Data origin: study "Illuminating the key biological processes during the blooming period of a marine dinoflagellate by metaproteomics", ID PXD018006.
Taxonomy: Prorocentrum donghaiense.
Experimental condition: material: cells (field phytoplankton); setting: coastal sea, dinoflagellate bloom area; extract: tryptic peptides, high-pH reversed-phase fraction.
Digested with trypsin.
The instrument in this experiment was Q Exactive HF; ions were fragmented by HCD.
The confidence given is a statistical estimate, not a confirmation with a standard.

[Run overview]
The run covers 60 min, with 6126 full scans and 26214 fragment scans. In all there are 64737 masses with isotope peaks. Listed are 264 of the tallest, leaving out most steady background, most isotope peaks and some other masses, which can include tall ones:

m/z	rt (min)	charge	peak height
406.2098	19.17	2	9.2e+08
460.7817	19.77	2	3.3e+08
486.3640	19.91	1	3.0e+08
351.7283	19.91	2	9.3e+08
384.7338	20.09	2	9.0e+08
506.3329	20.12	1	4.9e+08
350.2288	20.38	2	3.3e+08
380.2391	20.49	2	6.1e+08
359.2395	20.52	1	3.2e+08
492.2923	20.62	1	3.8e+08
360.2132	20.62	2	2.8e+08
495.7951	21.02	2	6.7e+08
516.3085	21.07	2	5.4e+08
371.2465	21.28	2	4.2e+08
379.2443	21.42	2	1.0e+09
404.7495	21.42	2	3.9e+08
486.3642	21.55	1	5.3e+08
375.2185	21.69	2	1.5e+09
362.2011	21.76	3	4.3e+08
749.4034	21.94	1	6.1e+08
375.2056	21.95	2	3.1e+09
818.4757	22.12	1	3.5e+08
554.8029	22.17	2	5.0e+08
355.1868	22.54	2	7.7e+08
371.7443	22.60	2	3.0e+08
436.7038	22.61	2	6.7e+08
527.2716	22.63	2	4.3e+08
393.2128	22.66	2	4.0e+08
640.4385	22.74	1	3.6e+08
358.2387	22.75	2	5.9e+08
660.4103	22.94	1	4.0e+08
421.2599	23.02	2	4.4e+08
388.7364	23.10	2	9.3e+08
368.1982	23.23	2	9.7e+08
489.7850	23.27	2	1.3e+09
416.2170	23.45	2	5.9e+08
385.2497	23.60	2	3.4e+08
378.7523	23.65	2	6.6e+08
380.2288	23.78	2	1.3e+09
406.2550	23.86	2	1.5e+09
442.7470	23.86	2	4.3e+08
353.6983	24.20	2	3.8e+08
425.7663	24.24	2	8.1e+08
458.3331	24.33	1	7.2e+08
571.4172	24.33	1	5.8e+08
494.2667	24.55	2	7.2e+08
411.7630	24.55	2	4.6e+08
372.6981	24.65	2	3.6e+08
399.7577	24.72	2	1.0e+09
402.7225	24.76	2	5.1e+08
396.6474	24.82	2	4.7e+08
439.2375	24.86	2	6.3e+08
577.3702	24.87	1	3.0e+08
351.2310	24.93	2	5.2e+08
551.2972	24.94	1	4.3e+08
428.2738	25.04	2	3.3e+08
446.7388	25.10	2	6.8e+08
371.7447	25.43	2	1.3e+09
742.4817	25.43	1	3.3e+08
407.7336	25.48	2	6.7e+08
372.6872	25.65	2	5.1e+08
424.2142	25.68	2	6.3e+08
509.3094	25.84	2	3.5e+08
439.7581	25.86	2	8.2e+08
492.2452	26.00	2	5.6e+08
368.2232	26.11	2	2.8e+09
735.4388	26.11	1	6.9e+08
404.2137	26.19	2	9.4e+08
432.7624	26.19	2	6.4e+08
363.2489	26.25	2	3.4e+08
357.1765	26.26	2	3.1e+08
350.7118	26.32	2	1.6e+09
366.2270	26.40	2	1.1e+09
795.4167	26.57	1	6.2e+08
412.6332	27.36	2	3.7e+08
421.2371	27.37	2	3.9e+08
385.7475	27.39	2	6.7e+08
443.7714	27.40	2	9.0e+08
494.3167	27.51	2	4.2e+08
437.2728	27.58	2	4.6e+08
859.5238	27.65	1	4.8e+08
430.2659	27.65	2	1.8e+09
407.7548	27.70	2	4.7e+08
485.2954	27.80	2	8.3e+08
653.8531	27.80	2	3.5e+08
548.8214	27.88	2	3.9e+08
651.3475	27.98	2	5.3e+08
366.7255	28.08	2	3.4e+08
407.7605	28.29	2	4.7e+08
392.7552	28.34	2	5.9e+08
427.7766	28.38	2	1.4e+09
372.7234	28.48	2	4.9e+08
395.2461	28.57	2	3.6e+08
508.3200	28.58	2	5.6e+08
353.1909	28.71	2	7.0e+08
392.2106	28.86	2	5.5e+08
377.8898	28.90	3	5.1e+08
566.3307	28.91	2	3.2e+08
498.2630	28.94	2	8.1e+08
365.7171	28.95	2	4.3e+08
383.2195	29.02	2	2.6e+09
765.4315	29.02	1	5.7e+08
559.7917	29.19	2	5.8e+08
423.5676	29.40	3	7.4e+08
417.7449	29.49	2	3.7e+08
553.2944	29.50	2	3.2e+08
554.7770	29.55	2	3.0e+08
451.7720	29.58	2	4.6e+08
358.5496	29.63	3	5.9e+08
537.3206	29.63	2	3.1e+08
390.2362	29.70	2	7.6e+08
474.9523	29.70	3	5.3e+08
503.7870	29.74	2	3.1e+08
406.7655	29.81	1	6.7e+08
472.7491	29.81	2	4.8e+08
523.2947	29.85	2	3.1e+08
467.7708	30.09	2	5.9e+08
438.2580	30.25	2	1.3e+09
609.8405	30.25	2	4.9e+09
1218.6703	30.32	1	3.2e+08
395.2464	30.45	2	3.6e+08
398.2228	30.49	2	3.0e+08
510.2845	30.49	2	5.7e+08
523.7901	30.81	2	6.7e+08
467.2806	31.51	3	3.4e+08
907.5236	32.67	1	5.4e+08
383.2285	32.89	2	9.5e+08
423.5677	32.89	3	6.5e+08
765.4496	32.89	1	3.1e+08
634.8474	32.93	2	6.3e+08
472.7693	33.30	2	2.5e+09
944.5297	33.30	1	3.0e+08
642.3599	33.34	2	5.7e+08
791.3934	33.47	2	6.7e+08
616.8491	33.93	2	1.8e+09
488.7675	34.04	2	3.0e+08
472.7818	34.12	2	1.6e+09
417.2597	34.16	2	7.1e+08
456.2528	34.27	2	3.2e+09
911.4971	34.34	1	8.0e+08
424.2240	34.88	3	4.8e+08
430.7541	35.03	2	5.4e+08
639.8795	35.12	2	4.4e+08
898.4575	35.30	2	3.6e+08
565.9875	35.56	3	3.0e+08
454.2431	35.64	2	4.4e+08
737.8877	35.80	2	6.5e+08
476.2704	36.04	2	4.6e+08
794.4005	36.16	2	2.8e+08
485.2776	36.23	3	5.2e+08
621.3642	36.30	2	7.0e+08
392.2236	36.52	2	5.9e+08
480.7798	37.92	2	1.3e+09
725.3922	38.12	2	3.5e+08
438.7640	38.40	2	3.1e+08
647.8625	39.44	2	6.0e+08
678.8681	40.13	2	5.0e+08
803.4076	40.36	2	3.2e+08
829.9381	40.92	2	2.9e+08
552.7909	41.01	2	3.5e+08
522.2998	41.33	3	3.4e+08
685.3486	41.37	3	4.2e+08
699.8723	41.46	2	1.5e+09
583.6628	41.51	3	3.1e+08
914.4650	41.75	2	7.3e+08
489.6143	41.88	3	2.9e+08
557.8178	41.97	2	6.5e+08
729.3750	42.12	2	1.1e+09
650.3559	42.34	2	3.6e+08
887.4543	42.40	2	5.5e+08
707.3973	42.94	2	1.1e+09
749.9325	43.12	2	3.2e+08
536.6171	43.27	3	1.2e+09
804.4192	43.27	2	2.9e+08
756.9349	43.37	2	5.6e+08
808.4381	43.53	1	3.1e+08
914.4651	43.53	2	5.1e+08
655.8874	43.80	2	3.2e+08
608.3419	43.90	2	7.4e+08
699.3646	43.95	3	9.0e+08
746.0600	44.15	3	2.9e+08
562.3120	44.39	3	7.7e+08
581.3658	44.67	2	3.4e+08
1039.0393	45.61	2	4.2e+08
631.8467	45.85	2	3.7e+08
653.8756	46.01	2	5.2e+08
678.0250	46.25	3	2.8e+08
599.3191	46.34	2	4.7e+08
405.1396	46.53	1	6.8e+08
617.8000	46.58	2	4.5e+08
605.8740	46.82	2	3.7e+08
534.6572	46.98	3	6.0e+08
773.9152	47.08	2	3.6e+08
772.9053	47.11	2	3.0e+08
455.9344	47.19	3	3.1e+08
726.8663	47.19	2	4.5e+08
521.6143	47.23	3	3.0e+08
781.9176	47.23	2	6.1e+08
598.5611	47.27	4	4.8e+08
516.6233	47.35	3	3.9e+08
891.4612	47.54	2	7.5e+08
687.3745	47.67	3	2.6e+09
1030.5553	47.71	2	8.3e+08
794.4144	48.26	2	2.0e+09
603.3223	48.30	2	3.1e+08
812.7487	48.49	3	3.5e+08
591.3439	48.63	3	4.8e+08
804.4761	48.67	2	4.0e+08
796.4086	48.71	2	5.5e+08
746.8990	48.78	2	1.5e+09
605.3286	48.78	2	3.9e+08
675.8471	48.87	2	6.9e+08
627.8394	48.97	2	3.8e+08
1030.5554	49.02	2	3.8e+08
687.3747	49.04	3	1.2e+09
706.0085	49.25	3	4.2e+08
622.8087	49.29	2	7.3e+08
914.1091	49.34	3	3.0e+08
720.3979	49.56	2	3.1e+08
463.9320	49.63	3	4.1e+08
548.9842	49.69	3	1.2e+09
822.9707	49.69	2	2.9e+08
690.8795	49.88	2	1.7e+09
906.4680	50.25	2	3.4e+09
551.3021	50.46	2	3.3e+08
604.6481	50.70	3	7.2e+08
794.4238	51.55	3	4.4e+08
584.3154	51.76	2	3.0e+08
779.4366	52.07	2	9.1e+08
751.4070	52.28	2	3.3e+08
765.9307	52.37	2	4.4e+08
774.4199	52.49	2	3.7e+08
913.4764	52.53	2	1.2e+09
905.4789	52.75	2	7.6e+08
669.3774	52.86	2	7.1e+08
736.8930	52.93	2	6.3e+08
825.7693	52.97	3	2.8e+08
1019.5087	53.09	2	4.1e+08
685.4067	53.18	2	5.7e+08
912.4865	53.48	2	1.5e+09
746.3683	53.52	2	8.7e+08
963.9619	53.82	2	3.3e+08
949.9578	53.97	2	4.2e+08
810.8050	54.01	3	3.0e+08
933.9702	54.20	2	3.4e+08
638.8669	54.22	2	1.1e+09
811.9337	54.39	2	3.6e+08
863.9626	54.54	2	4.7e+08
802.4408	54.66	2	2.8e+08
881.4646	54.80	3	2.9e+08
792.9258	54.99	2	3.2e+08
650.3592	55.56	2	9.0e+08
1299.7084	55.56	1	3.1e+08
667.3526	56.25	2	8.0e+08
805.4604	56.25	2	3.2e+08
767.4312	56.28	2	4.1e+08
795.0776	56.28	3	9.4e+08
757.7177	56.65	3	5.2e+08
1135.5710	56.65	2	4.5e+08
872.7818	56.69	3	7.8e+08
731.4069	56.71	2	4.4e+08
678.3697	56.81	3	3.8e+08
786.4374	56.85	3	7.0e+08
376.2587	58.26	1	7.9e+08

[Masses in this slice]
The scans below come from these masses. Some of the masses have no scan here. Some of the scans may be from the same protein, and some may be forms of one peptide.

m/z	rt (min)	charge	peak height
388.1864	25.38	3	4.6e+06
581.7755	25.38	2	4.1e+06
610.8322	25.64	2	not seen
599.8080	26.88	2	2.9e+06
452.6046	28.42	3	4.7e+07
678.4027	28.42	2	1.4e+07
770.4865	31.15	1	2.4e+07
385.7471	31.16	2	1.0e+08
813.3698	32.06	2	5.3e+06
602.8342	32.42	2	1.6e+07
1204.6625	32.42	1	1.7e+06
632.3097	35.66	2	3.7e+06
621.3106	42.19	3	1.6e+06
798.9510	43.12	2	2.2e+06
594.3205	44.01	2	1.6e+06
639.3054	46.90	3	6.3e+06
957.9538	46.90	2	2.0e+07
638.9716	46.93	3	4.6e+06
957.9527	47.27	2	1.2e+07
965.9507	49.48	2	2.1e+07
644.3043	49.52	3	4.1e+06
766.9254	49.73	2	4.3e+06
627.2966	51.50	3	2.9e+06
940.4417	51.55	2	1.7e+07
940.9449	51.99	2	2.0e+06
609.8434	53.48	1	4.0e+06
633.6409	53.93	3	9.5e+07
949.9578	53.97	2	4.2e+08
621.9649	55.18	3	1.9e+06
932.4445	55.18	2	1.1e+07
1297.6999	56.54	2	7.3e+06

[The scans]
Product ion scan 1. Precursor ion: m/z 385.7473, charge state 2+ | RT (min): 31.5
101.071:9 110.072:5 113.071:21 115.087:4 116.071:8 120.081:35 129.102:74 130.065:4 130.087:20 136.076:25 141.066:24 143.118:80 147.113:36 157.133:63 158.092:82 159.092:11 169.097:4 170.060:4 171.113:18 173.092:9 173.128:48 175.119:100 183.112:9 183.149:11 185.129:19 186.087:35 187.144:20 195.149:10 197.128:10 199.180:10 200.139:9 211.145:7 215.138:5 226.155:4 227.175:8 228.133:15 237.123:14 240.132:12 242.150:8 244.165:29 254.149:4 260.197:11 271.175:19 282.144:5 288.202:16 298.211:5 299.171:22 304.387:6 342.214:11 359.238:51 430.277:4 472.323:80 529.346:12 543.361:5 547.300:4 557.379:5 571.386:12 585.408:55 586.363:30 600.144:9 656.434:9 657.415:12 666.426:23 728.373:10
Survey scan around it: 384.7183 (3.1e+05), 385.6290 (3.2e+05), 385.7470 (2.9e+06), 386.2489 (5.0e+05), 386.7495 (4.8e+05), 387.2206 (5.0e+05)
Fragment matches: 101.071 a1, 158.092 y1-NH3, 175.119 y1, 242.150 b2, 271.175 a3, 282.144 b3-NH3, 288.202 y2, 298.211 internal LAL, 299.171 b3, 342.214 y3-NH3, 359.238 y3, 472.323 y4, 529.346 y5
Putative IDs:
#1 QLGLALR: 40%
#2 [Carbamyl]-AALALLR: 30%

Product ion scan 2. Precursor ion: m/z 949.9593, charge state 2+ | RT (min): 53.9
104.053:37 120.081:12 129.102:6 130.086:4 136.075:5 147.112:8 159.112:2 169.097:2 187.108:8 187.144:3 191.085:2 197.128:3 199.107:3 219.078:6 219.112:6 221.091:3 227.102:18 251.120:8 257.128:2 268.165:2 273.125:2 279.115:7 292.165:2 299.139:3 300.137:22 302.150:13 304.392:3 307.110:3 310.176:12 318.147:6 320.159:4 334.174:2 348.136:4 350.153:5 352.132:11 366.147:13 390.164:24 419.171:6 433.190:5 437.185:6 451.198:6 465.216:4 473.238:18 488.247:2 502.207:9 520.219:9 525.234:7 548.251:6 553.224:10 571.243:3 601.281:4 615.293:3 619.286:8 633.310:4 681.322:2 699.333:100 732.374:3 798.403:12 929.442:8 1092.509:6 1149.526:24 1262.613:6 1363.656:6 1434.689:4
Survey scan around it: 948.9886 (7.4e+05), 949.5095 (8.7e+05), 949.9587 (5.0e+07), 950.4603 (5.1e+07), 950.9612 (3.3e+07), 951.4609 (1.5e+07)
Fragment matches: 104.053 imm. M, 120.081 imm. F, 129.102 y1-H2O, 130.086 y1-NH3, 136.075 imm. Y, 147.112 y1, 159.112 a2, 169.097 b2-H2O, 187.108 b2, 191.085 internal SM-CO, 197.128 internal VP, 199.107 internal PE-CO, 219.078 internal SM, 219.112 internal FA, 221.091 internal GY, 227.102 internal PE, 251.120 internal MF-CO, 279.115 internal MF, 292.165 y2-H2O, 300.137 b3-H2O, 302.150 internal FAT-H2O, 310.176 y2, 318.147 b3, 320.159 internal FAT, 334.174 internal IGY, 348.136 internal SMF-H2O, 350.153 internal MFA, 352.132 internal GYM, 366.147 internal SMF, 390.164 internal PEY, 437.185 internal SMFA, 451.198 internal MFAT, 465.216 b4, 473.238 y3, 553.224 internal PEYY, 619.286 b6-H2O, 681.322 y5-H2O, 699.333 y5, 732.374 b7-H2O, 798.403 y6, 929.442 y7, 1092.509 y8, 1149.526 y9, 1262.613 y10, 1363.656 y11, 1434.689 y12
Putative IDs:
#1 VSMFATIGYMVPEYYK: 99%
From: Chlorophyll a-chlorophyll c2-peridinin-protein (acpPC, A0A2U8YM03, Prorocentrum donghaiense)

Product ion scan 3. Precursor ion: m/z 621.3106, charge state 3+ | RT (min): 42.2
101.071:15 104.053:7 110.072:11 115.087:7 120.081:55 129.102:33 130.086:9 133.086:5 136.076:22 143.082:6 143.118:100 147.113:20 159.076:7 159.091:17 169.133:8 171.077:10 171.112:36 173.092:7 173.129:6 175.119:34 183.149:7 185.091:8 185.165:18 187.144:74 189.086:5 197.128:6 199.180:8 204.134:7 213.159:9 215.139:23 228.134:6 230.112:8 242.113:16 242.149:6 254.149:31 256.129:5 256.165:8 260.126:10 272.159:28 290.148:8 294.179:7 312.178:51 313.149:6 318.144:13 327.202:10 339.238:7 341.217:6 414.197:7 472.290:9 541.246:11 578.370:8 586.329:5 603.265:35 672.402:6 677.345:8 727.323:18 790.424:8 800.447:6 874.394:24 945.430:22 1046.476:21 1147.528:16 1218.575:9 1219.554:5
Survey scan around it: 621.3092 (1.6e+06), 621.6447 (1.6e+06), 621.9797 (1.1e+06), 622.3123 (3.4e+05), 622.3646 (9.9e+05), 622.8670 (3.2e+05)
Fragment matches: 110.072 imm. H, 115.087 internal AA-CO, 120.081 imm. F, 143.082 internal AA, 143.118 a2, 159.076 internal SA, 159.091 imm. W, 171.077 internal TS-H2O, 171.112 b2, 173.092 internal AT, 175.119 y1, 187.144 internal IT-CO, 189.086 internal TS, 197.128 internal IT-H2O, 215.139 internal IT, 230.112 internal SAA, 242.113 internal TSA-H2O, 254.149 b3-H2O, 260.126 internal TSA, 272.159 b3, 312.178 y2, 541.246 y4, 727.323 y5, 874.394 y6, 945.430 y7, 1046.476 y8, 1147.528 y9, 1218.575 y10
Putative IDs:
#1 GITITSAATTAFWNN[Deamidated]HR: 85%
#2 GITITSAATTAFWN[Deamidated]NHR: 10%
Too few site-determining ions to place the modification firmly.
From: Tr-type G domain-containing protein (PCOR1329_LOCUS2560, A0ABN9PK17, Prorocentrum cordatum)

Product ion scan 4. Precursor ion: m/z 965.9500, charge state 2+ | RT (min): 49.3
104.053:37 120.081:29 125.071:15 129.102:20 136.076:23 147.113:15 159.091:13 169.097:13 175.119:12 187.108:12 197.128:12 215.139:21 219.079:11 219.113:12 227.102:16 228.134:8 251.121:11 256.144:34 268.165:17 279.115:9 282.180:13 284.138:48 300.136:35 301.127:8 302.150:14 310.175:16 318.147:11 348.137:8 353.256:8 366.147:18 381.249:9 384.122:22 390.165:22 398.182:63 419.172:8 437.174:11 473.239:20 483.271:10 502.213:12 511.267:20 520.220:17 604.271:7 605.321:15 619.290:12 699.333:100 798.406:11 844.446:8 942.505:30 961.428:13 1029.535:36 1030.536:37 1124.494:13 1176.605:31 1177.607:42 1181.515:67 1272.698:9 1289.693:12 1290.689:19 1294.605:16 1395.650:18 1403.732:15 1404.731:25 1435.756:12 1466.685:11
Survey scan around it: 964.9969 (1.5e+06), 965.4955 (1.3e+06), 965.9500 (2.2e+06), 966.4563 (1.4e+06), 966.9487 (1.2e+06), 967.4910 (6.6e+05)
Against scan 2, the neutral mass is about 31.98 Da heavier. Shared peaks include scan 2's b2, b3, y1, y2, y3, y5 and y6. Moved by the same mass: scan 2's y7 to 961.428, y8 to 1124.494, y9 to 1181.515, y10 to 1294.605, y11 to 1395.650.
Fragment matches: 104.053 imm. M, 120.081 imm. F, 129.102 y1-H2O, 136.076 imm. Y, 147.113 y1, 169.097 b2-H2O, 187.108 b2, 300.136 b3-H2O, 310.175 y2, 318.147 b3, 348.137 internal SMF-H2O, 366.147 internal SMF, 384.122 internal GYM[Dioxidation], 390.165 internal PEY, 473.239 y3, 619.290 b6-H2O, 699.333 y5, 798.406 y6, 961.428 y7, 1124.494 y8, 1181.515 y9, 1294.605 y10, 1395.650 y11, 1466.685 y12
Putative IDs:
#1 VSMFATIGYM[Dioxidation]VPEYYK: 90%
From: Chlorophyll a-chlorophyll c2-peridinin-protein (acpPC, A0A2U8YM03, Prorocentrum donghaiense)

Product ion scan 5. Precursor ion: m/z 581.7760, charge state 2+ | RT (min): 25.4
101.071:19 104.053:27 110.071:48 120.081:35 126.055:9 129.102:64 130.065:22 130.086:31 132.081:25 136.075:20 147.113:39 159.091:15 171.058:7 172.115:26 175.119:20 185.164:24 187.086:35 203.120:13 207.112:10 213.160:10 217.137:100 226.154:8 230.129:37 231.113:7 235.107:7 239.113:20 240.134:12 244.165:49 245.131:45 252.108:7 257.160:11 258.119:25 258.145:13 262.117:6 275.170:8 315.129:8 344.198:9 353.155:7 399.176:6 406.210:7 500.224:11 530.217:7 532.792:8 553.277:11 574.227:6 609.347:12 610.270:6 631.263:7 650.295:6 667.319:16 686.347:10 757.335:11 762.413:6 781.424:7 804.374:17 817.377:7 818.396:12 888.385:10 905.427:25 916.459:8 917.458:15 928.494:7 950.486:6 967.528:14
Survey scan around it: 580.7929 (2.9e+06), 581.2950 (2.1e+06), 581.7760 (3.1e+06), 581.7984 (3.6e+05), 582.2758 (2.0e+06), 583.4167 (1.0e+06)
Fragment matches: 101.071 imm. Q, 104.053 imm. M, 110.071 imm. H, 120.081 imm. F, 129.102 y1-H2O, 130.086 y1-NH3, 147.113 y1, 159.091 imm. W, 230.129 a2, 257.160 y2-H2O, 258.119 b2, 258.145 y2-NH3, 275.170 y2, 353.155 internal THN, 399.176 internal HNF, 406.210 y3, 500.224 internal THNF, 530.217 internal HNFM, 553.277 y4, 610.270 b5, 650.295 y5-NH3, 667.319 y5, 757.335 b6, 804.374 y6, 888.385 b7, 905.427 y7
Putative IDs:
#1 AWTHNFMQK: 99%
From: Uncharacterized protein (PCOR1329_LOCUS37447, A0ABN9TBA5, Prorocentrum cordatum)

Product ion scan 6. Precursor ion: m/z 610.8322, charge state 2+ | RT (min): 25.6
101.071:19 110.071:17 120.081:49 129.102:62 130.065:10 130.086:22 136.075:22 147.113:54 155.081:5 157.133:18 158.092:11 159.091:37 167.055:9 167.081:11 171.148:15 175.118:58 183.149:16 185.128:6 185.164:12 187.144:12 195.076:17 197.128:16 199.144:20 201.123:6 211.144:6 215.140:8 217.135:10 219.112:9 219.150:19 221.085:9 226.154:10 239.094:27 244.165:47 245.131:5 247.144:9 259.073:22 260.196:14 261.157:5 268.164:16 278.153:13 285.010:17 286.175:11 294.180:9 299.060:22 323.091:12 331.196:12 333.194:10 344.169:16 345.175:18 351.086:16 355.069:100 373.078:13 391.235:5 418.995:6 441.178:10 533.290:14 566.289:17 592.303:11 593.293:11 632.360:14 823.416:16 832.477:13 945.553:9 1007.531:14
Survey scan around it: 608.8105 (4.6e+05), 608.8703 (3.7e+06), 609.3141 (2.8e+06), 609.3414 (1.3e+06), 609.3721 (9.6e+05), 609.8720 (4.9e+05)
Fragment matches: 101.071 a1, 129.102 y1-H2O, 130.086 y1-NH3, 147.113 y1, 226.154 y2-H2O, 244.165 y2, 259.073 b2-NH3, 331.196 y3, 533.290 y5, 632.360 y6, 832.477 y8, 945.553 y9
Putative IDs:
#1 QM[Oxidation]LSIVTTSPK: 99%
From: Aminotransferase class I/classII large domain-containing protein (PCOR1329_LOCUS71255, A0ABN9WWL4, Prorocentrum cordatum)

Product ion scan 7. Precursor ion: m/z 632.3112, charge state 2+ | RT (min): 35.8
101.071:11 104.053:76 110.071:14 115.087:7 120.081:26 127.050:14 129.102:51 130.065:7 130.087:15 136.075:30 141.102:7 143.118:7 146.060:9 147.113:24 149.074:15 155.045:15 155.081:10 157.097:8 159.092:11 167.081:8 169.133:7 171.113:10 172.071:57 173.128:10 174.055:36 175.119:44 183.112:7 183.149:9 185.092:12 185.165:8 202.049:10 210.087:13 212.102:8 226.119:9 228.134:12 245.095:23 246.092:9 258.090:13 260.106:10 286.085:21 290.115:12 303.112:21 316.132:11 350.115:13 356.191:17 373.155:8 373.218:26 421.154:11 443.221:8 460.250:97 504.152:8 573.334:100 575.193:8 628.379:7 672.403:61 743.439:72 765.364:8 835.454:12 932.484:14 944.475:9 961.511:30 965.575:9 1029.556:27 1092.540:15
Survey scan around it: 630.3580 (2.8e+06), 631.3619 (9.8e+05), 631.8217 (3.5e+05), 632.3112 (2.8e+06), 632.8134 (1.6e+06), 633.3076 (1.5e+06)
Fragment matches: 104.053 imm. M, 143.118 internal AV-CO, 155.045 b2-NH3, 157.097 internal SP-CO, 159.092 imm. W, 167.081 internal SP-H2O, 171.113 internal AV, 172.071 b2, 175.119 y1, 185.092 internal SP, 246.092 internal NM, 286.085 b3-NH3, 290.115 internal W[Dioxidation]A, 303.112 b3, 350.115 internal MW[Dioxidation], 356.191 y3-NH3, 373.218 y3, 421.154 internal MW[Dioxidation]A, 443.221 y4-NH3, 460.250 y4, 504.152 b4-NH3, 573.334 y5, 575.193 b5-NH3, 672.403 y6, 743.439 y7, 944.475 y8-NH3, 961.511 y8, 1092.540 y9
Putative IDs:
#1 GNMW[Dioxidation]AVISPTR: 90%
From: Nucleotidyl transferase domain-containing protein (PCOR1329_LOCUS66667, A0ABN9WIT7, Prorocentrum cordatum)

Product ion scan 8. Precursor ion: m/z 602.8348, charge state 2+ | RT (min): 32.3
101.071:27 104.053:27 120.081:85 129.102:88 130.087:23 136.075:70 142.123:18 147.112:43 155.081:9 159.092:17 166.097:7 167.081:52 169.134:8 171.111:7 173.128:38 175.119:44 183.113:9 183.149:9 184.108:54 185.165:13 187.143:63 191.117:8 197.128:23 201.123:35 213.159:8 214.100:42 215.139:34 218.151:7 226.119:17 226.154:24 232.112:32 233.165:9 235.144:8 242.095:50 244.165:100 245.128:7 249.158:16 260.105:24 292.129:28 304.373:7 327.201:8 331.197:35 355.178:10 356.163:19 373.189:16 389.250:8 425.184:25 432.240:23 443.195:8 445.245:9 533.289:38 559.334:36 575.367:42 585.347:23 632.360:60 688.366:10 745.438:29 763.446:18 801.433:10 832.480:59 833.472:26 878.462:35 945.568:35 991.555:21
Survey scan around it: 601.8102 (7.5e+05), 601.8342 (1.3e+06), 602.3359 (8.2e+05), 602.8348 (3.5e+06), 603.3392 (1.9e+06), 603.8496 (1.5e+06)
Against scan 6, this peptide measures about 15.99 Da lighter. Recurring here: scan 6's y1, y2, y3, y5, y6, y8 and y9.
Fragment matches: 101.071 a1, 104.053 imm. M, 129.102 y1-H2O, 130.087 y1-NH3, 147.112 y1, 226.154 y2-H2O, 232.112 a2, 242.095 b2-H2O, 244.165 y2, 260.105 b2, 331.197 y3, 355.178 b3-H2O, 356.163 b3-NH3, 373.189 b3, 432.240 y4, 443.195 b4-NH3, 445.245 internal MLSI, 533.289 y5, 632.360 y6, 745.438 y7, 832.480 y8, 945.568 y9
Putative IDs:
#1 QMLSIVTTSPK: 99%
From: Aminotransferase class I/classII large domain-containing protein (PCOR1329_LOCUS71255, A0ABN9WWL4, Prorocentrum cordatum)

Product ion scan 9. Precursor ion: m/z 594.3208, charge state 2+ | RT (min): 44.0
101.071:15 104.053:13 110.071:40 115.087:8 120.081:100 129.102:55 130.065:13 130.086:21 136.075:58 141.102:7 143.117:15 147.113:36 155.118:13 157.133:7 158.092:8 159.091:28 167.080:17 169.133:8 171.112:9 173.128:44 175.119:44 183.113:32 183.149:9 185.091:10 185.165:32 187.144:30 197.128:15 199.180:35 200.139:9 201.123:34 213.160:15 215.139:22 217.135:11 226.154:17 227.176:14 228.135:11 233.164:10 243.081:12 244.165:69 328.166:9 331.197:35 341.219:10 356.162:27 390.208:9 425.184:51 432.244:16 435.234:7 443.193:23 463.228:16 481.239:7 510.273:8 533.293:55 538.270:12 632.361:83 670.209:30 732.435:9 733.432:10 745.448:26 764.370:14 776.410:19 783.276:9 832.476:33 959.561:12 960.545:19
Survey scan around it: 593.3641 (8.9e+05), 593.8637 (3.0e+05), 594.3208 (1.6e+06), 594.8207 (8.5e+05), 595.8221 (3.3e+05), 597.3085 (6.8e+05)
Against scan 8, this peptide measures about 17.03 Da lighter. Recurring here: scan 8's y1, y2, y3, y4, y5, y6, y7 and y8. Moved by the same mass: that scan's b2 to 243.081, b3 to 356.162.
Fragment matches: 101.071 imm. Q, 104.053 imm. M, 129.102 y1-H2O, 130.086 y1-NH3, 147.113 y1, 226.154 y2-H2O, 243.081 b2, 244.165 y2, 328.166 a3, 331.197 y3, 356.162 b3, 425.184 b4-H2O, 432.244 y4, 443.193 b4, 533.293 y5, 538.270 b5-H2O, 632.361 y6, 745.448 y7, 832.476 y8
Putative IDs:
#1 [Gln->pyro-Glu]-QMLSIVTTSPK: 99%
From: Aminotransferase class I/classII large domain-containing protein (PCOR1329_LOCUS71255, A0ABN9WWL4, Prorocentrum cordatum)

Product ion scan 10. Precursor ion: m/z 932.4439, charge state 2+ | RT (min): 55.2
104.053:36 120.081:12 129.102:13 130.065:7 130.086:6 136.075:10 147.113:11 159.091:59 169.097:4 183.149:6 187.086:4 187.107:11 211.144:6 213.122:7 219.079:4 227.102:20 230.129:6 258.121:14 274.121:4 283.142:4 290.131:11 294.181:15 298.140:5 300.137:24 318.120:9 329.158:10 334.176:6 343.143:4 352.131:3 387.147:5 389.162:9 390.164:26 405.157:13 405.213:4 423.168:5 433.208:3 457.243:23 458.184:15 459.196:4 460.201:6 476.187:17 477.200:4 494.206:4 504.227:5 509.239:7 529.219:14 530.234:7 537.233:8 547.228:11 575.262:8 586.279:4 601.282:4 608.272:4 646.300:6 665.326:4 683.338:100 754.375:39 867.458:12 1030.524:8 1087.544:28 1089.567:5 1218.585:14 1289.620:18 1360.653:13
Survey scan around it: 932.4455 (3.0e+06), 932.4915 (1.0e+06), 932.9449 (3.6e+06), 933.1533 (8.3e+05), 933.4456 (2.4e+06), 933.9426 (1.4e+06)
Fragment matches: 104.053 imm. M, 120.081 imm. F, 129.102 y1-H2O, 130.086 y1-NH3, 136.075 imm. Y, 147.113 y1, 159.091 imm. W, 169.097 b2-H2O, 187.107 b2, 219.079 internal SM, 227.102 internal PE, 230.129 internal WA-CO, 258.121 internal WA, 274.121 internal AAM, 294.181 y2, 298.140 internal APE, 300.137 b3-H2O, 329.158 internal WAA, 334.176 internal GYI, 352.131 internal MGY, 387.147 internal SMW-H2O, 389.162 internal MWA, 390.164 internal PEY, 405.157 internal SMW, 405.213 internal GYIA, 423.168 internal AMGY, 457.243 y3, 460.201 internal MWAA, 504.227 b4, 537.233 internal PEYF, 575.262 b5, 601.282 y10-NH3²⁺, 646.300 b6, 665.326 y5-H2O, 683.338 y5, 754.375 y6, 867.458 y7, 1030.524 y8, 1087.544 y9, 1218.585 y10, 1289.620 y11, 1360.653 y12
Putative IDs:
#1 VSMWAAMGYIAPEYFK: 99%
From: Chlorophyll a-chlorophyll c2-peridinin-protein (acpPC, A0A2U8YM03, Prorocentrum donghaiense)

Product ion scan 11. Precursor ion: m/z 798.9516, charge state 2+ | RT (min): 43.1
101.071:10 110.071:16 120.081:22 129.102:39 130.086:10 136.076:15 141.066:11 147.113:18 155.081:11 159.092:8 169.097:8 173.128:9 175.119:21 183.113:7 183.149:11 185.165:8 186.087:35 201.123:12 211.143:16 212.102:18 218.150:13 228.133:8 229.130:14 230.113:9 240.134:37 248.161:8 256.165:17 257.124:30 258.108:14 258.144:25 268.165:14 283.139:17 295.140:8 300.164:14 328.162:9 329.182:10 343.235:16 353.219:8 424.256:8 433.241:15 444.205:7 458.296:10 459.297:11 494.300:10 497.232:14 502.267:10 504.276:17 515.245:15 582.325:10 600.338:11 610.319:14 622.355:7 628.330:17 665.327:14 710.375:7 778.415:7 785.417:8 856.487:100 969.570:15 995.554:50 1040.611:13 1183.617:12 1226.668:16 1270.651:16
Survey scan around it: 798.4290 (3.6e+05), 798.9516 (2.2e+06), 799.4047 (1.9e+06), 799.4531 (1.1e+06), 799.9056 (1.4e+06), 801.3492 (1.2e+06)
Fragment matches: no ion series assigned
Putative IDs: unidentified

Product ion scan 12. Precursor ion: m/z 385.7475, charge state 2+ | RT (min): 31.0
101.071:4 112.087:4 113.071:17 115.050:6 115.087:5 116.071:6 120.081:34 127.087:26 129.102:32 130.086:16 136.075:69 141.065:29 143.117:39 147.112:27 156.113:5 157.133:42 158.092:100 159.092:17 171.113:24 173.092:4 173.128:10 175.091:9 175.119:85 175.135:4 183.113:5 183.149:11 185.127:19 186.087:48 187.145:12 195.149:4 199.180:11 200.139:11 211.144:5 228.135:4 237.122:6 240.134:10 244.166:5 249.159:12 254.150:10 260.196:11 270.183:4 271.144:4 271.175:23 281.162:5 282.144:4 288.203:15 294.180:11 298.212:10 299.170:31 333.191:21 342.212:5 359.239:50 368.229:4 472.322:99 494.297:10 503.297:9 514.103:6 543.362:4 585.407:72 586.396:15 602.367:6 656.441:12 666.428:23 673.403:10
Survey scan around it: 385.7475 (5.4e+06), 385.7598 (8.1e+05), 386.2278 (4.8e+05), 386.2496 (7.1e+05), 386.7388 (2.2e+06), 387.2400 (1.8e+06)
Fragment matches: 112.087 imm. R-NH3, 115.050 b1, 158.092 a2, 175.119 y1, 186.087 b2, 271.175 a3, 281.162 b3-H2O, 288.203 y2, 298.212 internal LAL, 299.170 b3, 472.322 y4, 585.407 y5, 656.441 y6
Putative IDs:
#1 [Carbamyl]-AALALLR: 85%
From: Uncharacterized protein (PCOR1329_LOCUS18396, A0ABN9RBH9, Prorocentrum cordatum)

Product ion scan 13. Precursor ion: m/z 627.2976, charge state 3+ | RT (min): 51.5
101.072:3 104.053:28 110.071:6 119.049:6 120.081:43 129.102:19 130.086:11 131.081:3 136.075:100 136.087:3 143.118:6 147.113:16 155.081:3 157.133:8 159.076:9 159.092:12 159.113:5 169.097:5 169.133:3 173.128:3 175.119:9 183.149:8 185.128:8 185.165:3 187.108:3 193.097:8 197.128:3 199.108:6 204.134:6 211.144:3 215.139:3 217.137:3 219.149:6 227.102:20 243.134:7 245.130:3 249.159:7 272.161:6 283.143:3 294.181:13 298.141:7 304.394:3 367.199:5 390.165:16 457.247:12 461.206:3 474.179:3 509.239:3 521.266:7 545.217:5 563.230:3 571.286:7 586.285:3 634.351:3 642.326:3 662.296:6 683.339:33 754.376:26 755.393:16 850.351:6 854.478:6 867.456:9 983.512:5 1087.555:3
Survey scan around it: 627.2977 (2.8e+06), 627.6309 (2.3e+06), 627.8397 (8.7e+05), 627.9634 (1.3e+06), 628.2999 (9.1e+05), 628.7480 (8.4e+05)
Relative to scan 10, the neutral mass is about 16.00 Da heavier. The peaks in common include scan 10's b2, y1, y2, y3, y5, y6, y7 and y9. Moved by the same mass: scan 10's b6 to 662.296.
Fragment matches: 104.053 imm. M, 120.081 imm. F, 129.102 y1-H2O, 130.086 y1-NH3, 136.075 imm. Y, 147.113 y1, 157.133 internal IA-CO, 159.092 imm. W, 159.113 a2, 169.097 b2-H2O, 185.128 internal IA, 187.108 b2, 199.108 internal PE-CO, 227.102 internal PE, 294.181 y2, 298.141 internal APE, 390.165 internal PEY, 457.247 y3, 461.206 internal APEY, 586.285 y4, 662.296 b6, 683.339 y5, 754.376 y6, 850.351 b8, 867.456 y7, 1087.555 y9
Putative IDs:
#1 VSM[Oxidation]WAAMGYIAPEYFK: 85%
#2 VSMWAAM[Oxidation]GYIAPEYFK: 10%
Too few site-determining ions to place the modification firmly.
From: Chlorophyll a-chlorophyll c2-peridinin-protein (acpPC, A0A2U8YM03, Prorocentrum donghaiense)

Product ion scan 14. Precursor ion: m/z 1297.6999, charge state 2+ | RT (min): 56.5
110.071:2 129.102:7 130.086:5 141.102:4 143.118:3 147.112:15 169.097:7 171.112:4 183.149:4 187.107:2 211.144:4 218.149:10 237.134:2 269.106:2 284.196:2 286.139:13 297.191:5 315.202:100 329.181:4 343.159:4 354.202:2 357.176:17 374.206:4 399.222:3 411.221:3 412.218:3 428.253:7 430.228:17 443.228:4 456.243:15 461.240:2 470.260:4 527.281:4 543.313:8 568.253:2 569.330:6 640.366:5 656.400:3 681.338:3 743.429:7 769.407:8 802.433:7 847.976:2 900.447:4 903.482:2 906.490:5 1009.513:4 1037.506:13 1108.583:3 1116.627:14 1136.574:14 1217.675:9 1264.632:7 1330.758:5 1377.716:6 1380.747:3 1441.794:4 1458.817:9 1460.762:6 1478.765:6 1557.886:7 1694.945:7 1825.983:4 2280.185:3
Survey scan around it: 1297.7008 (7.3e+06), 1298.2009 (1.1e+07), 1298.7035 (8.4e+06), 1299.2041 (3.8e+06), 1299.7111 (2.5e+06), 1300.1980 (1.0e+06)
Fragment matches: 129.102 y1-H2O, 130.086 y1-NH3, 143.118 a2, 147.112 y1, 171.112 b2, 218.149 y2, 297.191 y3-H2O, 315.202 y3, 329.181 b4, 343.159 internal DVQ, 412.218 b5-H2O, 430.228 b5, 456.243 internal DVQL, 543.313 b6, 1441.794 b14
Putative IDs:
#1 GLSATLALMDVQLKQVYSMLDPAK at M+2: 85%
From: Triosephosphate isomerase (PCOR1329_LOCUS78562, A0ABN9XQS5, Prorocentrum cordatum)

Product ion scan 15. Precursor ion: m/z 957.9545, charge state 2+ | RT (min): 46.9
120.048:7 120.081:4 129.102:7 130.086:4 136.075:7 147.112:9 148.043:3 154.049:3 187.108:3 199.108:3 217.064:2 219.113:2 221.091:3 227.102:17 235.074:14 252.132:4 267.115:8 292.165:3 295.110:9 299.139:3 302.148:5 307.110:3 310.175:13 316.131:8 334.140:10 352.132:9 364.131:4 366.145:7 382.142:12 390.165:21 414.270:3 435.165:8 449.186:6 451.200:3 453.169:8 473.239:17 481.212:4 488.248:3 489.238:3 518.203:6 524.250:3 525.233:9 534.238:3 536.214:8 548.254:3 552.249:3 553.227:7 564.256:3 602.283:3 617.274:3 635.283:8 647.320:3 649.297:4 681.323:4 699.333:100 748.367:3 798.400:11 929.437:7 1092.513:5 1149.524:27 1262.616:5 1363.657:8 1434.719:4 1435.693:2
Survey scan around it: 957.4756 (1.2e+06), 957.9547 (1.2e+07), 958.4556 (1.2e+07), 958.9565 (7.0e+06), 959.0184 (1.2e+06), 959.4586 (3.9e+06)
Against scan 2, the neutral mass is about 15.99 Da heavier. Shared peaks include that scan's y3, y5, y6, y7, y8, y9, y10 and y11. Shifted by that mass: scan 2's b3 to 334.140, b4 to 481.212.
Fragment matches: 120.081 imm. F, 129.102 y1-H2O, 130.086 y1-NH3, 136.075 imm. Y, 147.112 y1, 187.108 b2, 199.108 internal PE-CO, 217.064 internal SM[Oxidation]-H2O, 219.113 internal FA, 221.091 internal GY, 227.102 internal PE, 235.074 internal SM[Oxidation], 267.115 internal M[Oxidation]F-CO, 292.165 y2-H2O, 295.110 internal M[Oxidation]F, 310.175 y2, 316.131 b3-H2O, 334.140 b3, 352.132 internal GYM, 364.131 internal SM[Oxidation]F-H2O, 366.145 internal M[Oxidation]FA, 382.142 internal SM[Oxidation]F, 390.165 internal PEY, 451.200 internal GYMV, 473.239 y3, 481.212 b4, 488.248 b5-CH4SO, 524.250 a5, 534.238 b5-H2O, 552.249 b5, 553.227 internal PEYY, 602.283 y4, 635.283 b6-H2O, 681.323 y5-H2O, 699.333 y5, 748.367 b7-H2O, 798.400 y6, 929.437 y7, 1092.513 y8, 1149.524 y9, 1262.616 y10, 1363.657 y11
Putative IDs:
#1 VSM[Oxidation]FATIGYMVPEYYK: 99%
From: Chlorophyll a-chlorophyll c2-peridinin-protein (acpPC, A0A2U8YM03, Prorocentrum donghaiense)

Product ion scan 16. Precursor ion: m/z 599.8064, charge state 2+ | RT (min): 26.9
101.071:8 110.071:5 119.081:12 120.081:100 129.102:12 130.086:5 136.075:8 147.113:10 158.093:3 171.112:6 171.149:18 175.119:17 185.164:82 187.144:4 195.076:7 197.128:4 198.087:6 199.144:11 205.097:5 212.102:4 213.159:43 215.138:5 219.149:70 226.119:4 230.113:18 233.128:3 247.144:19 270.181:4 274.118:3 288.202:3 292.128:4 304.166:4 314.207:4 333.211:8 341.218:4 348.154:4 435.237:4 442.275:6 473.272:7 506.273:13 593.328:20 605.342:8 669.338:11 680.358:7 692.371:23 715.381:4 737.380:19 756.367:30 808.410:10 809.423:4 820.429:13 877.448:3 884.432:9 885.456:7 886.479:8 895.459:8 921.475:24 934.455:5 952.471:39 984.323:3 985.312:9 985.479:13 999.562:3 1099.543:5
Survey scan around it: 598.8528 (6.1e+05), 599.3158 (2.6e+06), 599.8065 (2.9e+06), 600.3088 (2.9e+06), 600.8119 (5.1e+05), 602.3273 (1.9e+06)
Fragment matches: 120.081 imm. F, 129.102 y1-H2O, 130.086 y1-NH3, 136.075 imm. Y, 147.113 y1, 205.097 internal FG, 219.149 a2, 247.144 b2, 274.118 internal FGS-H2O, 292.128 internal FGS, 304.166 b3, 333.211 y3, 348.154 internal SPY, 593.328 y5, 680.358 y6, 737.380 y7, 808.410 y8, 877.448 y9-H2O, 895.459 y9, 934.455 y10-H2O, 952.471 y10, 1099.543 y11
Putative IDs:
#1 VFGSAGSPYSVK: 99%
From: GST N-terminal domain-containing protein (PCOR1329_LOCUS61188, A0ABN9VXN7, Prorocentrum cordatum)

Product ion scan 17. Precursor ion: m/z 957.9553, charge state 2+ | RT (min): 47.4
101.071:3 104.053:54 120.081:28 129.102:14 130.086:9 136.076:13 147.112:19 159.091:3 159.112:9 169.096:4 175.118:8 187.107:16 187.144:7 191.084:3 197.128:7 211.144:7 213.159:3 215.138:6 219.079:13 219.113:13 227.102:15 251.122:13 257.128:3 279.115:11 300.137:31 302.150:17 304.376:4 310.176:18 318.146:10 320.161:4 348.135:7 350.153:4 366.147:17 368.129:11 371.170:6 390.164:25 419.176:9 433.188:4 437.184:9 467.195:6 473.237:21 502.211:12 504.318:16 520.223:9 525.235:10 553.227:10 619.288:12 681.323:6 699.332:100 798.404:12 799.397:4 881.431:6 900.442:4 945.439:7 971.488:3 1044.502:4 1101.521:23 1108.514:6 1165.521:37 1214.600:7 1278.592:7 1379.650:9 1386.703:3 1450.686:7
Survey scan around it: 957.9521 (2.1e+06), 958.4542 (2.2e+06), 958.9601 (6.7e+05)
The same precursor as scan 15. A modification may sit on another residue here, which would move the fragments between the two sites. The peaks in common include scan 15's b2, y1, y2, y3, y5 and y6.
Fragment matches: 104.053 imm. M, 120.081 imm. F, 129.102 y1-H2O, 130.086 y1-NH3, 136.076 imm. Y, 147.112 y1, 159.112 a2, 169.096 b2-H2O, 187.107 b2, 187.144 internal TI-CO, 191.084 internal SM-CO, 197.128 internal VP, 215.138 internal TI, 219.079 internal SM, 219.113 internal FA, 227.102 internal PE, 251.122 internal MF-CO, 279.115 internal MF, 300.137 b3-H2O, 302.150 internal FAT-H2O, 310.176 y2, 318.146 b3, 320.161 internal FAT, 348.135 internal SMF-H2O, 350.153 internal MFA, 366.147 internal SMF, 368.129 internal GYM[Oxidation], 390.164 internal PEY, 437.184 internal SMFA, 467.195 internal GYM[Oxidation]V, 473.237 y3, 553.227 internal PEYY, 619.288 b6-H2O, 681.323 y5-H2O, 699.332 y5, 798.404 y6, 945.439 y7, 1044.502 y8-CH4SO, 1101.521 y9-CH4SO, 1165.521 y9, 1214.600 y10-CH4SO, 1278.592 y10, 1379.650 y11, 1450.686 y12
Putative IDs:
#1 VSMFATIGYM[Oxidation]VPEYYK: 99%
From: Chlorophyll a-chlorophyll c2-peridinin-protein (acpPC, A0A2U8YM03, Prorocentrum donghaiense)

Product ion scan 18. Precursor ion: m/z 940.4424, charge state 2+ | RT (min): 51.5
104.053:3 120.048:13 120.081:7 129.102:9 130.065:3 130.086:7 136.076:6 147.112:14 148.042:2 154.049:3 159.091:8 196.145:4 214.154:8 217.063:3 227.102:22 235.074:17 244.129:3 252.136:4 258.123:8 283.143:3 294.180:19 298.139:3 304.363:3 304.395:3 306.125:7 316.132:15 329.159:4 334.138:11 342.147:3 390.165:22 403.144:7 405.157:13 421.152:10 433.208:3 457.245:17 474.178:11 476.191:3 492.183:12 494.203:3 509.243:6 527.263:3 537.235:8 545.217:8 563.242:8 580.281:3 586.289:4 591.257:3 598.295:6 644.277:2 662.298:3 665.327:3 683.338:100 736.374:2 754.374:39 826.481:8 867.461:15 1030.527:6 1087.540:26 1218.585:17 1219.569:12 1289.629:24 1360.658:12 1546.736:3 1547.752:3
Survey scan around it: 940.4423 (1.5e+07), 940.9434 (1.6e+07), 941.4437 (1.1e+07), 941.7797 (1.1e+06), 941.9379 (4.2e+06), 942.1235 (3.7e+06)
Same neutral mass as scan 13, in a different charge state and at about the same time. Recurring here: scan 13's y1, y2, y3, y4, y5, y6, y7 and y9.
Fragment matches: 104.053 imm. M, 120.081 imm. F, 129.102 y1-H2O, 130.086 y1-NH3, 136.076 imm. Y, 147.112 y1, 159.091 imm. W, 217.063 internal SM[Oxidation]-H2O, 227.102 internal PE, 235.074 internal SM[Oxidation], 258.123 internal WA, 294.180 y2, 298.139 internal APE, 316.132 b3-H2O, 329.159 internal WAA, 334.138 b3, 390.165 internal PEY, 403.144 internal SM[Oxidation]W-H2O, 405.157 internal M[Oxidation]WA, 421.152 internal SM[Oxidation]W, 457.245 y3, 527.263 b5-CH4SO, 537.235 internal PEYF, 586.289 y4, 591.257 b5, 598.295 b6-CH4SO, 644.277 b6-H2O, 662.298 b6, 665.327 y5-H2O, 683.338 y5, 736.374 y6-H2O, 754.374 y6, 867.461 y7, 1030.527 y8, 1087.540 y9, 1218.585 y10, 1289.629 y11, 1360.658 y12, 1546.736 y13, 1547.752 y13 isotope
Putative IDs:
#1 VSM[Oxidation]WAAMGYIAPEYFK: 99%
From: Chlorophyll a-chlorophyll c2-peridinin-protein (acpPC, A0A2U8YM03, Prorocentrum donghaiense)

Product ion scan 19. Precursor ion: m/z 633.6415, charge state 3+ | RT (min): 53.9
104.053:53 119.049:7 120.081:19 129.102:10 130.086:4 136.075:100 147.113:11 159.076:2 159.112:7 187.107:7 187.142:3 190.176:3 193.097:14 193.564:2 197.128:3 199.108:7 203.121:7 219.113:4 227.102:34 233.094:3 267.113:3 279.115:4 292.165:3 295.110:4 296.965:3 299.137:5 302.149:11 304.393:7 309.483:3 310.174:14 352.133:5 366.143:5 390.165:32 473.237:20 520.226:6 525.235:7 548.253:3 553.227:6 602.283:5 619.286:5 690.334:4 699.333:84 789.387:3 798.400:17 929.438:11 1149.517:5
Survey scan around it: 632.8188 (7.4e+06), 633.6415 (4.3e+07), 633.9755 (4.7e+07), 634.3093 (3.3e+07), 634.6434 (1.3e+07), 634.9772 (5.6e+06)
Same neutral mass as scan 2, at another charge and at about the same time. Recurring here: scan 2's b2, y1, y2, y3, y5, y6, y7 and y9.
Fragment matches: 104.053 imm. M, 120.081 imm. F, 129.102 y1-H2O, 130.086 y1-NH3, 136.075 imm. Y, 147.113 y1, 159.112 a2, 187.107 b2, 197.128 internal VP, 199.108 internal PE-CO, 219.113 internal FA, 227.102 internal PE, 267.113 internal YM-CO, 279.115 internal MF, 292.165 y2-H2O, 295.110 internal YM, 310.174 y2, 352.133 internal GYM, 366.143 internal SMF, 390.165 internal PEY, 473.237 y3, 553.227 internal PEYY, 602.283 y4, 619.286 b6-H2O, 699.333 y5, 789.387 b8-H2O, 798.400 y6, 929.438 y7, 1149.517 y9
Putative IDs:
#1 VSMFATIGYMVPEYYK: 99%
From: Chlorophyll a-chlorophyll c2-peridinin-protein (acpPC, A0A2U8YM03, Prorocentrum donghaiense)

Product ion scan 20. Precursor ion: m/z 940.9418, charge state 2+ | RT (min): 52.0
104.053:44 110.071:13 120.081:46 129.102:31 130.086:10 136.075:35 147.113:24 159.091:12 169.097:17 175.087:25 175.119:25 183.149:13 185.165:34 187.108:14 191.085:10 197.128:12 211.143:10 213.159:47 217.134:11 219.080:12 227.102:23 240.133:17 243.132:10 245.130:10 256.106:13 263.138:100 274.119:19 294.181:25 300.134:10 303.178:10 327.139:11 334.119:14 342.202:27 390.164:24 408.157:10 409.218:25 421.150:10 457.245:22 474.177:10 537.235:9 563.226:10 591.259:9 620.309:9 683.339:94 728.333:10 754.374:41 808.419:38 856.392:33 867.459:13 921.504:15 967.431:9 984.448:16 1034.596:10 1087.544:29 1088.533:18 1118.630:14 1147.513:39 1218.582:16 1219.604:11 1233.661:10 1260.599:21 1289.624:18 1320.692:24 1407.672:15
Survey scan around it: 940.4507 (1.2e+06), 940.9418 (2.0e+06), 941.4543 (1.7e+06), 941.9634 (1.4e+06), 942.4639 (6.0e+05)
Fragment matches: 104.053 imm. M, 120.081 imm. F, 129.102 y1-H2O, 130.086 y1-NH3, 136.075 imm. Y, 147.113 y1, 159.091 imm. W, 169.097 b2-H2O, 187.108 b2, 294.181 y2, 300.134 b3-H2O, 390.164 internal PEY, 421.150 internal SMW[Oxidation], 457.245 y3, 537.235 internal PEYF, 591.259 b5, 683.339 y5, 754.374 y6, 867.459 y7, 1087.544 y9, 1218.582 y10, 1289.624 y11
Putative IDs:
#1 VSMW[Oxidation]AAMGYIAPEYFK at M+1: 95%
From: Chlorophyll a-chlorophyll c2-peridinin-protein (acpPC, A0A2U8YM03, Prorocentrum donghaiense)

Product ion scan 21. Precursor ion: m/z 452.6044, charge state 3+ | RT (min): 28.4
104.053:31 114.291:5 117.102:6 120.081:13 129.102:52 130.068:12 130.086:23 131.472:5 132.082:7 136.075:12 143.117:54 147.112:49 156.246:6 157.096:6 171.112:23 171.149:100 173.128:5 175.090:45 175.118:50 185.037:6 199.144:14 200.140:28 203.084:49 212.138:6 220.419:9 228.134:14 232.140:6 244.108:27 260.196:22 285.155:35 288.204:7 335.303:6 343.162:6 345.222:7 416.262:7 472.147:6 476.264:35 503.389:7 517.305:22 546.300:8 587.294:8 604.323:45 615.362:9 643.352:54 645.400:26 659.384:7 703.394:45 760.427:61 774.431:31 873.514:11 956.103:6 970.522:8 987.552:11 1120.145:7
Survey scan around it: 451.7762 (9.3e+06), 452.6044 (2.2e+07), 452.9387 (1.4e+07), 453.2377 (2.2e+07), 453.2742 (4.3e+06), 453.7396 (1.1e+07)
Fragment matches: 171.149 a2, 175.118 y1, 199.144 b2, 285.155 internal GLN, 288.204 y2, 343.162 internal NID, 416.262 y3, 517.305 y4, 645.400 y5, 760.427 y6, 873.514 y7, 970.522 y8-NH3, 987.552 y8
Putative IDs:
#1 VVGLNIDKTQIR: 99%
From: Methyltransferase type 11 domain-containing protein (PCOR1329_LOCUS27449, A0ABN9SA85, Prorocentrum cordatum)

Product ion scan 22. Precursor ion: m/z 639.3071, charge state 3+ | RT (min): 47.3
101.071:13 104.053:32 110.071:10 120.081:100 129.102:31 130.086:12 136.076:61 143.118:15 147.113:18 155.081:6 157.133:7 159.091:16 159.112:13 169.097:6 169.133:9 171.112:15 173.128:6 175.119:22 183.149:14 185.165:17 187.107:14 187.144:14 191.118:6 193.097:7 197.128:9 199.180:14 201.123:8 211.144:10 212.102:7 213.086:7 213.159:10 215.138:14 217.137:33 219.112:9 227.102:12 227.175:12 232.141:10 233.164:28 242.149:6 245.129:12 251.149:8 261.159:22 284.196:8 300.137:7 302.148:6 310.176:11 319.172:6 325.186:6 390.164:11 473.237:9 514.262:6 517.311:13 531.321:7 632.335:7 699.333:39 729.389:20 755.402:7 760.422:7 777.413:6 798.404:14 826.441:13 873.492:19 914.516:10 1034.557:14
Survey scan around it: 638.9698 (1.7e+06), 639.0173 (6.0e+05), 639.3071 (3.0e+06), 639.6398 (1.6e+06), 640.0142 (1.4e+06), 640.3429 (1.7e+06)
Fragment matches: 104.053 imm. M, 120.081 imm. F, 129.102 y1-H2O, 130.086 y1-NH3, 136.076 imm. Y, 147.113 y1, 159.112 a2, 169.097 b2-H2O, 187.107 b2, 300.137 b3-H2O, 310.176 y2, 390.164 internal PEY, 473.237 y3, 699.333 y5, 798.404 y6
Putative IDs:
#1 VSMFATIGYM[Oxidation]VPEYYK at M+1: 85%
From: Chlorophyll a-chlorophyll c2-peridinin-protein (acpPC, A0A2U8YM03, Prorocentrum donghaiense)

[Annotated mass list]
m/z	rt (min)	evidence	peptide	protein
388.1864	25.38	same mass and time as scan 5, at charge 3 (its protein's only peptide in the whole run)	AWTHNFMQK	Uncharacterized protein (A0ABN9TBA5) (rests on one peptide)
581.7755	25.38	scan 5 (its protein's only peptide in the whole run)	AWTHNFMQK	Uncharacterized protein (A0ABN9TBA5) (rests on one peptide)
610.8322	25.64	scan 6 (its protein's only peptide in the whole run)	QM[Oxidation]LSIVTTSPK	Aminotransferase class I/classII large domain-containing protein (A0ABN9WWL4) (rests on one peptide)
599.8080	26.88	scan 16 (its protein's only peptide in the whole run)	VFGSAGSPYSVK	GST N-terminal domain-containing protein (A0ABN9VXN7) (rests on one peptide)
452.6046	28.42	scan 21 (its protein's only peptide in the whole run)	VVGLNIDKTQIR	Methyltransferase type 11 domain-containing protein (A0ABN9SA85) (rests on one peptide)
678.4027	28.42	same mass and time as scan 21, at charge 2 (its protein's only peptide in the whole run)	VVGLNIDKTQIR	Methyltransferase type 11 domain-containing protein (A0ABN9SA85) (rests on one peptide)
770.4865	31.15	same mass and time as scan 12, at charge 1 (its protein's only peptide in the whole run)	[Carbamyl]-AALALLR	Uncharacterized protein (A0ABN9RBH9) (rests on one peptide)
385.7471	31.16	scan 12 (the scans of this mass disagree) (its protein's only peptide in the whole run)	[Carbamyl]-AALALLR	Uncharacterized protein (A0ABN9RBH9) (rests on one peptide)
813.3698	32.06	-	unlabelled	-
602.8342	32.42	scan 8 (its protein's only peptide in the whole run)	QMLSIVTTSPK	Aminotransferase class I/classII large domain-containing protein (A0ABN9WWL4) (rests on one peptide)
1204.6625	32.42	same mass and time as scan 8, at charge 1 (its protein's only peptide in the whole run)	QMLSIVTTSPK	Aminotransferase class I/classII large domain-containing protein (A0ABN9WWL4) (rests on one peptide)
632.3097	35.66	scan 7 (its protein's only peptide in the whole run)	GNMW[Dioxidation]AVISPTR	Nucleotidyl transferase domain-containing protein (A0ABN9WIT7) (rests on one peptide)
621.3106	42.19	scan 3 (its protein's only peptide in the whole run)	GITITSAATTAFWNN[Deamidated]HR (site uncertain)	Tr-type G domain-containing protein (A0ABN9PK17) (rests on one peptide)
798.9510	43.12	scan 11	unlabelled	-
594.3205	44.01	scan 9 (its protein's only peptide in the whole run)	[Gln->pyro-Glu]-QMLSIVTTSPK	Aminotransferase class I/classII large domain-containing protein (A0ABN9WWL4) (rests on one peptide)
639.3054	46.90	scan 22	VSMFATIGYM[Oxidation]VPEYYK at M+1	acpPC
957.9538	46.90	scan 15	VSM[Oxidation]FATIGYMVPEYYK	acpPC
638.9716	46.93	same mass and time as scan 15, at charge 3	VSM[Oxidation]FATIGYMVPEYYK	acpPC
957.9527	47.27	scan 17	VSMFATIGYM[Oxidation]VPEYYK	acpPC
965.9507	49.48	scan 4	VSMFATIGYM[Dioxidation]VPEYYK	acpPC
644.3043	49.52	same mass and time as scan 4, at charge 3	VSMFATIGYM[Dioxidation]VPEYYK	acpPC
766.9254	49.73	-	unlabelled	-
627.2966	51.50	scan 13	VSM[Oxidation]WAAMGYIAPEYFK (site uncertain)	acpPC
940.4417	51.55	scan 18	VSM[Oxidation]WAAMGYIAPEYFK	acpPC
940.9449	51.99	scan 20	VSMW[Oxidation]AAMGYIAPEYFK at M+1	acpPC
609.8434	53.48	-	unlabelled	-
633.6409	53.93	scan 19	VSMFATIGYMVPEYYK	acpPC
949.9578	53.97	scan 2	VSMFATIGYMVPEYYK	acpPC
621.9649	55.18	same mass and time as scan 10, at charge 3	VSMWAAMGYIAPEYFK	acpPC
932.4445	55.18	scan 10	VSMWAAMGYIAPEYFK	acpPC
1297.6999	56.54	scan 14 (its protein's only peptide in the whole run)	GLSATLALMDVQLKQVYSMLDPAK at M+2	Triosephosphate isomerase (A0ABN9XQS5) (rests on one peptide)

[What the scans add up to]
- Scans 2, 4, 10, 13, 15, 17, 18, 19, 20 and 22: 2 peptides of Chlorophyll a-chlorophyll c2-peridinin-protein (acpPC, A0A2U8YM03, Prorocentrum donghaiense). These scans cover residues 190-205 and 371-386 of its 498 residues.